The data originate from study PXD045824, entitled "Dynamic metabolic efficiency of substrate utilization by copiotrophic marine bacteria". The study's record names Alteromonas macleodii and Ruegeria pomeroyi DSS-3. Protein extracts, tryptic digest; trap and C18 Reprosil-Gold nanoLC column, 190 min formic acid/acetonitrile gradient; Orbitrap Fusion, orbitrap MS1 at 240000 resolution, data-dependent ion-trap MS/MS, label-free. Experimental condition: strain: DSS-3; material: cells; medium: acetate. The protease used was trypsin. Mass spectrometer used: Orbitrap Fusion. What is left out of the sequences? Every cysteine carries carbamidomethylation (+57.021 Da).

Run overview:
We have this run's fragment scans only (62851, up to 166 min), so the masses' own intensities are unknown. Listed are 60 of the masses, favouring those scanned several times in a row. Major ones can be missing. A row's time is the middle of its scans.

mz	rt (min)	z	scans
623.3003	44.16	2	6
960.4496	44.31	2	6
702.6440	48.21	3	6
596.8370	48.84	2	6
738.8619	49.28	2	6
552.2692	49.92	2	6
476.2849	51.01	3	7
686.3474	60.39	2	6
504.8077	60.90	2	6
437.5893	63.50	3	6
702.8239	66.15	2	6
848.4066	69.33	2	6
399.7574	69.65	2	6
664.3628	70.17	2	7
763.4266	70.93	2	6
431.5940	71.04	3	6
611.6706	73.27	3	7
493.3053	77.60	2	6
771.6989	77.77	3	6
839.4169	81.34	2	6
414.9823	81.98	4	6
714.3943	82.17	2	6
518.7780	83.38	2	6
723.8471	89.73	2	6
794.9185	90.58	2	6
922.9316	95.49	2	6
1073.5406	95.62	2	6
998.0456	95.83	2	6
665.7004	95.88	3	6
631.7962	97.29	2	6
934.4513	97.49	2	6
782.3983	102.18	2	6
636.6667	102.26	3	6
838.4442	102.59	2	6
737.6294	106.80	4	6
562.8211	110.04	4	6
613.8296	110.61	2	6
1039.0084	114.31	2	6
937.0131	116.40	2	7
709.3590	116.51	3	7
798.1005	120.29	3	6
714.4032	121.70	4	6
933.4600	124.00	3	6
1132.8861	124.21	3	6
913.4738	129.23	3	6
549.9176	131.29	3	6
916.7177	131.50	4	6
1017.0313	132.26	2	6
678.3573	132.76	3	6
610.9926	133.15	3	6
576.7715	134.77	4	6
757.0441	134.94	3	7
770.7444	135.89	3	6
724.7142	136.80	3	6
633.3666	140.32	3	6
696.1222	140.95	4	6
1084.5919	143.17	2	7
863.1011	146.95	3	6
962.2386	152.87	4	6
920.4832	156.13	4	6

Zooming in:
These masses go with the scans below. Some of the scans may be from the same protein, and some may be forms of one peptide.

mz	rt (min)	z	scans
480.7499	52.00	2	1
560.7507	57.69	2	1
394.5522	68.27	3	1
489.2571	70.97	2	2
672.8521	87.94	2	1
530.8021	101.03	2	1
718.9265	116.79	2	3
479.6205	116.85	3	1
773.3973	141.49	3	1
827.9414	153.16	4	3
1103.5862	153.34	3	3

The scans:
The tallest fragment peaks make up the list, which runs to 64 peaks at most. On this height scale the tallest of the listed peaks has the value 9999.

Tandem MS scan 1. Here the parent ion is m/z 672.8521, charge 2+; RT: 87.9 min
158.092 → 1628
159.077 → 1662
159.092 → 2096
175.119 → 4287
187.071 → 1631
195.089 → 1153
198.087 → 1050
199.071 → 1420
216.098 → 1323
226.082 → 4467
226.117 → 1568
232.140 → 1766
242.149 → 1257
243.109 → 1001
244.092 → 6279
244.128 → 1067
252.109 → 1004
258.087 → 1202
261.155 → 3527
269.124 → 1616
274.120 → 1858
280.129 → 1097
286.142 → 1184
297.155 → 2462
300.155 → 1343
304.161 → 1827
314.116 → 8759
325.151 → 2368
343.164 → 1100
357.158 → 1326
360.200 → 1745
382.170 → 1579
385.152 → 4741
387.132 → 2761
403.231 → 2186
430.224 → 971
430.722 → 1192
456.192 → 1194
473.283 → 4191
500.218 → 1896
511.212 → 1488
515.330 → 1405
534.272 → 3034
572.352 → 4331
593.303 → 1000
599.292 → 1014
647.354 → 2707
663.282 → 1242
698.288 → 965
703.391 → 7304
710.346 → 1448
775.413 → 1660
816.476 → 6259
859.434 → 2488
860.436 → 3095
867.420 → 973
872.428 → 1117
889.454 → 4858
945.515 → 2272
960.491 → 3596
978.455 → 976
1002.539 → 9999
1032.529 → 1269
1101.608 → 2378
Suggested sequence: ENVGELMVIQGR [confident]
Peak labels: 158.092 y1-NH3, 159.077 int GE-CO, 175.119 y1, 187.071 int GE, 216.098 a2, 226.082 b2-H2O, 232.140 y2, 242.149 int IQ, 244.092 b2, 286.142 int VGE, 300.155 int GEL, 325.151 b3-H2O, 343.164 b3, 360.200 y3, 382.170 b4-H2O, 473.283 y4, 511.212 b5-H2O, 572.352 y5, 703.391 y6, 816.476 y7, 945.515 y8, 1002.539 y9, 1101.608 y10

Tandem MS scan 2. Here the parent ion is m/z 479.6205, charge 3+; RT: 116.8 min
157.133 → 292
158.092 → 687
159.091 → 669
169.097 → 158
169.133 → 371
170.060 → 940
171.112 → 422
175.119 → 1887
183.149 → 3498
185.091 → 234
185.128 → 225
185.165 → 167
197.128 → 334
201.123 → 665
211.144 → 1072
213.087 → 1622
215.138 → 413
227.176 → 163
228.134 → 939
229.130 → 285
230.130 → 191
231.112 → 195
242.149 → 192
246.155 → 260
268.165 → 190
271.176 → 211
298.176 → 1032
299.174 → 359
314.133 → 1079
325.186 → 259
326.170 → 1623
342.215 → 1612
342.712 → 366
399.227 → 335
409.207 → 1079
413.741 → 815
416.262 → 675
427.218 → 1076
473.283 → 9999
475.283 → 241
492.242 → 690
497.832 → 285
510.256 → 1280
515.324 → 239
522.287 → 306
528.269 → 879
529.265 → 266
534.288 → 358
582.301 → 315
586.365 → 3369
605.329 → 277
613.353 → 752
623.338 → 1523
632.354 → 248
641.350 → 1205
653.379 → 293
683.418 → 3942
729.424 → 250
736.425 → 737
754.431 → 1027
Suggested sequence: TPDITLLPIGGLAR [confident]
Peak labels: 157.133 int LA-CO, 158.092 y1-NH3, 171.112 a2, 175.119 y1, 183.149 int LP-CO, 185.091 int PD-CO, 185.128 int LA, 197.128 int IT-H2O, 211.144 int LP, 213.087 int PD, 215.138 int IT, 227.176 int LL, 228.134 int IGG, 229.130 y2-NH3, 242.149 int GLA, 246.155 y2, 268.165 int PIG, 314.133 b3, 325.186 int PIGG, 326.170 int PDI, 342.215 y7++, 409.207 b4-H2O, 416.262 y4, 427.218 b4, 473.283 y5, 510.256 b5-H2O, 528.269 b5, 586.365 y6, 613.353 a6, 623.338 b6-H2O, 641.350 b6, 683.418 y7, 736.425 b7-H2O, 754.431 b7

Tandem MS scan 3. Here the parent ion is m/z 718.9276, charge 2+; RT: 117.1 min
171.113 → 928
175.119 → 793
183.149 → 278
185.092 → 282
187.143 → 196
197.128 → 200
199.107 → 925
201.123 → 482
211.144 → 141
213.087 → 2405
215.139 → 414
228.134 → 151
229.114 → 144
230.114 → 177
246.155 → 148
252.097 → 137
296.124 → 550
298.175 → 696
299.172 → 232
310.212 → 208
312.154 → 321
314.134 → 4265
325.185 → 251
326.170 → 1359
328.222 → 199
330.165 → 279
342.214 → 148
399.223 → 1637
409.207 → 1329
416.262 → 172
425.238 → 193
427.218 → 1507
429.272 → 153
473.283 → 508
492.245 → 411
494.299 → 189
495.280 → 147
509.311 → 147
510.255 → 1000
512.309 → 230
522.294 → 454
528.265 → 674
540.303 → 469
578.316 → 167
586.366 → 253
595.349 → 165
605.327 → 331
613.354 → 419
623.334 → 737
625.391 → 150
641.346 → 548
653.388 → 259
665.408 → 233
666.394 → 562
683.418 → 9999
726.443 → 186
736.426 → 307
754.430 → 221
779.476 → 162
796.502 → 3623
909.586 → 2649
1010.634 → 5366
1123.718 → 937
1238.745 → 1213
Same neutral mass as scan 2, at another charge and at about the same time. Recurring here: scan 2's b7, y1, y2, y4, y5, y6, y7 and y7++.
Suggested sequence: TPDITLLPIGGLAR [confident]
Peak labels: 171.113 a2, 175.119 y1, 183.149 int LP-CO, 185.092 int PD-CO, 187.143 int IT-CO, 197.128 int IT-H2O, 199.107 b2, 211.144 int LP, 213.087 int PD, 215.139 int IT, 228.134 int IGG, 246.155 y2, 296.124 b3-H2O, 299.172 int GGLA, 310.212 int ITL-H2O, 312.154 int DIT-H2O, 314.134 b3, 325.185 int PIGG, 326.170 int PDI, 328.222 int ITL, 330.165 int DIT, 342.214 y7++, 399.223 a4, 409.207 b4-H2O, 416.262 y4, 427.218 b4, 473.283 y5, 509.311 int PIGGLA, 510.255 b5-H2O, 528.265 b5, 540.303 int PDITL, 586.366 y6, 613.354 a6, 623.334 b6-H2O, 641.346 b6, 653.388 int PDITLL, 666.394 y7-NH3, 683.418 y7, 726.443 a7, 736.426 b7-H2O, 754.430 b7, 779.476 y8-NH3, 796.502 y8, 909.586 y9, 1010.634 y10, 1123.718 y11, 1238.745 y12

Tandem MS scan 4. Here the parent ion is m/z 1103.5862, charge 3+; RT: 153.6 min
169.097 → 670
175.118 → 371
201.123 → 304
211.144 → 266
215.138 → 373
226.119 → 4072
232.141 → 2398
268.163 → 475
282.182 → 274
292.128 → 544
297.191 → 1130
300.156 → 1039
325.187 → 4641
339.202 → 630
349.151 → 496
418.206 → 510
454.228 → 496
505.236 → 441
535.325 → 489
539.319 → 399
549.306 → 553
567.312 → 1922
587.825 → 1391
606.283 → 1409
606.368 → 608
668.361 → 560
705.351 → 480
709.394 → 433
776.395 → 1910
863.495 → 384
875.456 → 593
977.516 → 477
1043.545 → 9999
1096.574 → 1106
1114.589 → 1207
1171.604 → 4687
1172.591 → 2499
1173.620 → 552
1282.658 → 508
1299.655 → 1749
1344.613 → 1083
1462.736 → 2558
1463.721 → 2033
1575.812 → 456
Suggested sequence: EIPQVPLASGLETVLDALYQGAPAVAVTSADGR [fairly confident]
Peak labels: 169.097 int AP, 175.118 y1, 201.123 int TV, 211.144 int IP, 215.138 a2, 226.119 int PQ, 232.141 y2, 268.163 int PAV, 282.182 int PLA, 292.128 int YQ, 300.156 int GLE, 325.187 int PQV, 339.202 int IPQ, 349.151 int YQG, 418.206 y4, 505.236 y5, 535.325 int PQVPL, 539.319 a5, 549.306 b5-H2O, 567.312 b5, 606.283 y6, 705.351 y7, 776.395 y8, 875.456 y9, 1043.545 y11, 1096.574 y12-H2O, 1114.589 y12, 1171.604 y13, 1299.655 y14, 1462.736 y15, 1575.812 y16

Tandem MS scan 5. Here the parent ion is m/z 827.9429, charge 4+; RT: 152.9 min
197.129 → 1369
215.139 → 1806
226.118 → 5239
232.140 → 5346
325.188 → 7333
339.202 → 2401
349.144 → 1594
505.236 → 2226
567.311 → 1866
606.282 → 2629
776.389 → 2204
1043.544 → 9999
Same neutral mass as scan 4, in a different charge state. The peaks in common include that scan's b5, y2, y5, y6, y8 and y11.
Suggested sequence: EIPQVPLASGLETVLDALYQGAPAVAVTSADGR [tentative]
Peak labels: 197.129 int VP, 215.139 a2, 226.118 int PQ, 232.140 y2, 325.188 int PQV, 339.202 int IPQ, 505.236 y5, 567.311 b5, 606.282 y6, 776.389 y8, 1043.544 y11

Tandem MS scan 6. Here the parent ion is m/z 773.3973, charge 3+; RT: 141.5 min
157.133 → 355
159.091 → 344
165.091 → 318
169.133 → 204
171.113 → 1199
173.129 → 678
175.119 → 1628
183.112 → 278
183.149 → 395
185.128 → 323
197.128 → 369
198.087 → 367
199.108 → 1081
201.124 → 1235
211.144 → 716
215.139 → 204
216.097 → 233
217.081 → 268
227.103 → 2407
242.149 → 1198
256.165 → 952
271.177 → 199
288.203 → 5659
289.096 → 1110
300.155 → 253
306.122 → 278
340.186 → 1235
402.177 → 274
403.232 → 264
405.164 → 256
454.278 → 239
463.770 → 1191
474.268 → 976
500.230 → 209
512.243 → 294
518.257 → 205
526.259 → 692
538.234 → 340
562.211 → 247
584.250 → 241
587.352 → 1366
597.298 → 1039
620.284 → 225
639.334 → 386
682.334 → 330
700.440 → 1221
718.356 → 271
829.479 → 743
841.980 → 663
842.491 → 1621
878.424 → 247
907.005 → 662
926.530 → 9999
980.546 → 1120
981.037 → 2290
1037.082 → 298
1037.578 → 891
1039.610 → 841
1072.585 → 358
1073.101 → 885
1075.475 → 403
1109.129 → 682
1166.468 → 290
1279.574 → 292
Suggested sequence: VTSTDTLCQCLLPEILADLR [confident]
Peak labels: 157.133 int LA-CO, 173.129 a2, 175.119 y1, 183.112 b2-H2O, 183.149 int LP-CO, 185.128 int LA, 197.128 int TL-H2O, 199.108 int PE-CO, 201.124 b2, 211.144 int LP, 215.139 int TL, 217.081 int TD, 227.103 int PE, 271.177 y2-NH3, 288.203 y2, 289.096 int CQ, 300.155 int LAD, 340.186 int LPE, 403.232 y3, 405.164 int TSTD, 463.770 y8++, 474.268 y4, 562.211 int LCQC, 587.352 y5, 639.334 int PEILAD, 700.440 y6, 718.356 b7, 829.479 y7, 926.530 y8, 1039.610 y9, 1166.468 b10, 1279.574 b11

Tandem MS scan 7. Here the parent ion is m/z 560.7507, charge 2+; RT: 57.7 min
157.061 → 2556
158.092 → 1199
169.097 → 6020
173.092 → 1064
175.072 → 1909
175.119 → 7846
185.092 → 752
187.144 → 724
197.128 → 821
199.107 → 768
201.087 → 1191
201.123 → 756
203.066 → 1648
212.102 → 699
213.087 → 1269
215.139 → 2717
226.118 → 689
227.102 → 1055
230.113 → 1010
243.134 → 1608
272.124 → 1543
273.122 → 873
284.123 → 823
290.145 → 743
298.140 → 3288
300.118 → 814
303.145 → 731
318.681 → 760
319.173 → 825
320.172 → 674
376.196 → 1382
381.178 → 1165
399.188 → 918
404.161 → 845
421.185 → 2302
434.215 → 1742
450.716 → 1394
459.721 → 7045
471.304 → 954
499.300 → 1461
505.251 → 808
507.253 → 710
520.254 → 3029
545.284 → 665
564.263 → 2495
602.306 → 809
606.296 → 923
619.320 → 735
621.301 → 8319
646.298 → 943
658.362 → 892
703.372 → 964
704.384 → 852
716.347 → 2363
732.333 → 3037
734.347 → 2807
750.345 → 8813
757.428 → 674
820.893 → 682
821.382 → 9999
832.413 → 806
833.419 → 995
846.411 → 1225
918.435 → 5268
Suggested sequence: SDPAETVMDR [confident]
Peak labels: 158.092 y1-NH3, 169.097 int PA, 173.092 int AE-CO, 175.072 a2, 175.119 y1, 185.092 int DP-CO, 201.087 int AE, 201.123 int TV, 203.066 b2, 213.087 int DP, 272.124 a3, 273.122 y2-NH3, 284.123 int DPA, 290.145 y2, 298.140 int PAE, 300.118 b3, 399.188 int PAET, 404.161 y3-NH3, 421.185 y3, 450.716 y8-H2O++, 459.721 y8++, 520.254 y4, 621.301 y5, 732.333 y6-H2O, 750.345 y6, 821.382 y7, 918.435 y8
Looks chimeric with: YRNPANPEQTWSGR/3 at m/z 559.27, with 319.173 y3, 320.172 b2, 434.215 b3, 505.251 y4, 602.306 b5, 606.296 y5, 716.347 b6

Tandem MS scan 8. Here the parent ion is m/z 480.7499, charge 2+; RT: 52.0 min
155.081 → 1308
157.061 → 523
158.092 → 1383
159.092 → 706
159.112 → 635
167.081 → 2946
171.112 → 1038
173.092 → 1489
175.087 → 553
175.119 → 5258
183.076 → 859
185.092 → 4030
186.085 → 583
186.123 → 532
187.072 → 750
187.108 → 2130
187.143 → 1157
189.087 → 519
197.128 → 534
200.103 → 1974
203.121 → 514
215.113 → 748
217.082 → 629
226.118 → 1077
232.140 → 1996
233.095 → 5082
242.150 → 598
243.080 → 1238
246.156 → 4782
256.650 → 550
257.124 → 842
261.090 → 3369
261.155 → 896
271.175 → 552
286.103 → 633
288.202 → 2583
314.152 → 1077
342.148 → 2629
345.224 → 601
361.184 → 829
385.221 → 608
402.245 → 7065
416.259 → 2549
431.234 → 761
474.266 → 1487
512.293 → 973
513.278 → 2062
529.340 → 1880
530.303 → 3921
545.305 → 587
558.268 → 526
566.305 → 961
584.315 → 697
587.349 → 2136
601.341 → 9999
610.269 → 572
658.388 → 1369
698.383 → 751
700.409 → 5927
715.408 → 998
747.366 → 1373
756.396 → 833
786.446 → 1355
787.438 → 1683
Suggested sequence: EMVAQGLGR [confident]
Peak labels: 158.092 y1-NH3, 171.112 int VA, 175.119 y1, 186.085 int QG, 200.103 int AQ, 215.113 y2-NH3, 232.140 y2, 233.095 a2, 243.080 b2-H2O, 257.124 int AQG, 261.090 b2, 342.148 b3-H2O, 345.224 y3, 385.221 y4-NH3, 402.245 y4, 513.278 y5-NH3, 530.303 y5, 584.315 y6-NH3, 601.341 y6, 700.409 y7
Looks chimeric with: ATAQLIDAR/2 at m/z 479.77, with 173.092 b2, 246.156 y2, 361.184 y3, 474.266 y4, 587.349 y5, 715.408 y6, 786.446 y7

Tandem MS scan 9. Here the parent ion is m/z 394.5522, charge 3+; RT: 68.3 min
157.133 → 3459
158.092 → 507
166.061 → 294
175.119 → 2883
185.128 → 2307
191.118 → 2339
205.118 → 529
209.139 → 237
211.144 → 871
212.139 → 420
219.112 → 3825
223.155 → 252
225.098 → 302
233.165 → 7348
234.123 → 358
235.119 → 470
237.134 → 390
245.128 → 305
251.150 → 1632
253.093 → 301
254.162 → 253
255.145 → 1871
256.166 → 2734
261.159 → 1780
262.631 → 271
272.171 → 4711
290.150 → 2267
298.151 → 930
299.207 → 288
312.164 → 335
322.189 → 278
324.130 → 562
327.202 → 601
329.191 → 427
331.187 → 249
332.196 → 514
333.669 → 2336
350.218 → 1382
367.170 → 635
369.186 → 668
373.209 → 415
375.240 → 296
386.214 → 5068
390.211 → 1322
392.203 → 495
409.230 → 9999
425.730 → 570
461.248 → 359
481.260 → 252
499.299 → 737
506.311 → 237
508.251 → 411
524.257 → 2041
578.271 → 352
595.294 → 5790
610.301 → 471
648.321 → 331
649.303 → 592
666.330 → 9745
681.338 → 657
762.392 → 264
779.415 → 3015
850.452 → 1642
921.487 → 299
Suggested sequence: LFAALAADHPR [confident]
Peak labels: 157.133 int AL-CO, 158.092 y1-NH3, 175.119 y1, 185.128 int AL, 191.118 int FA-CO, 205.118 y3++, 219.112 int FA, 225.098 int DH-CO, 233.165 a2, 235.119 int HP, 253.093 int DH, 254.162 y2-H2O, 255.145 y2-NH3, 256.166 int AAL, 261.159 b2, 262.631 y4++, 272.171 y2, 290.150 int FAA, 298.151 y5++, 324.130 int ADH, 327.202 int AALA, 332.196 b3, 333.669 y6++, 390.211 y7++, 392.203 y3-NH3, 409.230 y3, 425.730 y8++, 461.248 y9++, 524.257 y4, 578.271 y5-NH3, 595.294 y5, 648.321 y6-H2O, 649.303 y6-NH3, 666.330 y6, 762.392 y7-NH3, 779.415 y7, 850.452 y8, 921.487 y9

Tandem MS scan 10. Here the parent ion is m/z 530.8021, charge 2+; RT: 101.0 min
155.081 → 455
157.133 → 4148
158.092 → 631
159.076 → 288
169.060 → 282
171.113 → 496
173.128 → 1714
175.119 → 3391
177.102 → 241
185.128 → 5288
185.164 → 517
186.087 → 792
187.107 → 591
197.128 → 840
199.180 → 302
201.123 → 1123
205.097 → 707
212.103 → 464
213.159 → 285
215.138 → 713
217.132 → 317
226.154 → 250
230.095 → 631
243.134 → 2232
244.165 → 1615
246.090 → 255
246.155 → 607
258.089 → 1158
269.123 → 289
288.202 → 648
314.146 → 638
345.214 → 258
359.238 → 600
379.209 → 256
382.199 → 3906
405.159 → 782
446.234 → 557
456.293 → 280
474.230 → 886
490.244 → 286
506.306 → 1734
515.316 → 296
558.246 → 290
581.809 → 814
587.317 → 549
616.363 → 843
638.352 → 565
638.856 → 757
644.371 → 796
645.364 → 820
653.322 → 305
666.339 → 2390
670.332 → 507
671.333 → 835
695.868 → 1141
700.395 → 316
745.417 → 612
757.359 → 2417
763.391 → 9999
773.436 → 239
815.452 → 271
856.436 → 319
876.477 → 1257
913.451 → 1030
Suggested sequence: ALLPCFIAR [confident]
Peak labels: 157.133 a2, 158.092 y1-NH3, 175.119 y1, 185.128 b2, 230.095 int PC-CO, 246.155 y2, 258.089 int PC, 359.238 y3, 382.199 y6++, 405.159 int PCF, 506.306 y4, 666.339 y5, 763.391 y6, 815.452 b7, 876.477 y7

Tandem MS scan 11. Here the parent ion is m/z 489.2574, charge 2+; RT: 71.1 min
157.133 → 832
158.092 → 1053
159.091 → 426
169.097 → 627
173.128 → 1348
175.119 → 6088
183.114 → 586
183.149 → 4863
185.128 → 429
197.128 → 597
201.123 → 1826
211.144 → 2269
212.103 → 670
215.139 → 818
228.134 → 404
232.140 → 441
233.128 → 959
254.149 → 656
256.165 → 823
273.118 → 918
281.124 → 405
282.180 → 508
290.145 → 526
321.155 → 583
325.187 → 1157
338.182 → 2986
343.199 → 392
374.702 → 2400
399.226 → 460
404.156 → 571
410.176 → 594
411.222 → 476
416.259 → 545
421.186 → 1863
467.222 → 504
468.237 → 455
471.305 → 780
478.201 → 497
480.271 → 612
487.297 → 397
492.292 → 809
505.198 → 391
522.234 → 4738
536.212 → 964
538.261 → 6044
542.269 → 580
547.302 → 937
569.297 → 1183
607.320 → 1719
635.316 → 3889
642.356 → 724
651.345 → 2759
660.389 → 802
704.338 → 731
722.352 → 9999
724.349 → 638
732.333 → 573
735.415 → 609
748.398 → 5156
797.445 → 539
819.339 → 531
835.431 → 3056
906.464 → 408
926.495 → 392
Suggested sequence: AALSLTMDR [confident]
Peak labels: 158.092 y1-NH3, 175.119 y1, 256.165 b3, 273.118 y2-NH3, 290.145 y2, 325.187 b4-H2O, 343.199 b4, 404.156 y3-NH3, 421.186 y3, 522.234 y4, 635.316 y5, 704.338 y6-H2O, 722.352 y6, 835.431 y7, 906.464 y8
Looks chimeric with: GGLPIAEYR/2 at m/z 488.26, with 228.134 b3, 338.182 y2, 467.222 y3, 538.261 y4, 651.345 y5, 748.398 y6

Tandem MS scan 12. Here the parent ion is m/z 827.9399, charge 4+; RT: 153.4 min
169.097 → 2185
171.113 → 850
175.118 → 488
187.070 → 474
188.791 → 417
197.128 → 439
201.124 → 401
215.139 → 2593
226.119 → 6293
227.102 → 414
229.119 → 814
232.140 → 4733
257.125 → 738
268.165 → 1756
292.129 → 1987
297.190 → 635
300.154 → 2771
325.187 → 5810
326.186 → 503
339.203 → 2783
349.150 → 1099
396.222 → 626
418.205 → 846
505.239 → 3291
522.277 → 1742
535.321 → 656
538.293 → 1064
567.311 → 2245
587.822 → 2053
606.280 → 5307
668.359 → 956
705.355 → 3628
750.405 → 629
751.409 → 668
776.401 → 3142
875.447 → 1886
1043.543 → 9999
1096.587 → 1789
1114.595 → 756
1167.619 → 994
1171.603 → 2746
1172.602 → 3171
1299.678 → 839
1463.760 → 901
Same neutral mass as scan 4, in a different charge state and at about the same time. Recurring here: scan 4's y6, y7, y8, y9, y11, y12, y13 and y14.
Suggested sequence: EIPQVPLASGLETVLDALYQGAPAVAVTSADGR [fairly confident]
Peak labels: 169.097 int AP, 171.113 int GL, 175.118 y1, 187.070 int DA, 197.128 int VP, 201.124 int TV, 215.139 a2, 226.119 int PQ, 229.119 int LD, 232.140 y2, 257.125 int QGA, 268.165 int PAV, 292.129 int YQ, 300.154 int GLE, 325.187 int PQV, 339.203 int IPQ, 349.150 int YQG, 418.205 y4, 505.239 y5, 522.277 y11++, 535.321 int PQVPL, 567.311 b5, 606.280 y6, 705.355 y7, 776.401 y8, 875.447 y9, 1043.543 y11, 1096.587 y12-H2O, 1114.595 y12, 1171.603 y13, 1172.602 y13 M+1, 1299.678 y14

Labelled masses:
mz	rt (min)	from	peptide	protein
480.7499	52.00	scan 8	EMVAQGLGR	Transcriptional regulator, LysR family (Q5LRM7)
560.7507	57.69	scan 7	SDPAETVMDR	Zinc metalloprotease (Q5LSX8)
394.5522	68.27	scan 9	LFAALAADHPR	Zinc metalloprotease (Q5LSX8)
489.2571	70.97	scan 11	AALSLTMDR	Zinc metalloprotease (Q5LSX8)
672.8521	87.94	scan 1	ENVGELMVIQGR	Zinc metalloprotease (Q5LSX8)
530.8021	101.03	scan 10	ALLPCFIAR	Transcriptional regulator, LysR family (Q5LRM7)
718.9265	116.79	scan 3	TPDITLLPIGGLAR	Zinc metalloprotease (Q5LSX8)
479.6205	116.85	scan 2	TPDITLLPIGGLAR	Zinc metalloprotease (Q5LSX8)
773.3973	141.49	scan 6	VTSTDTLCQCLLPEILADLR	Transcriptional regulator, LysR family (Q5LRM7)
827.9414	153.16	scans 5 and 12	EIPQVPLASGLETVLDALYQGAPAVAVTSADGR	Zinc metalloprotease (Q5LSX8)
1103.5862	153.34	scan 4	EIPQVPLASGLETVLDALYQGAPAVAVTSADGR	Zinc metalloprotease (Q5LSX8)

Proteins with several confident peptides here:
- Scans 1, 2, 3, 4, 7, 9, 11 and 12: 6 peptides of Zinc metalloprotease (SPO1636, Q5LSX8). These scans cover residues 73-86, 167-175, 284-337 and 345-356 of its 356 residues. Scan 5 may belong here too.
- Scans 6, 8 and 10: 3 peptides of Transcriptional regulator, LysR family (SPO2098, Q5LRM7). These scans cover residues 95-114 and 212-229 of its 283 residues.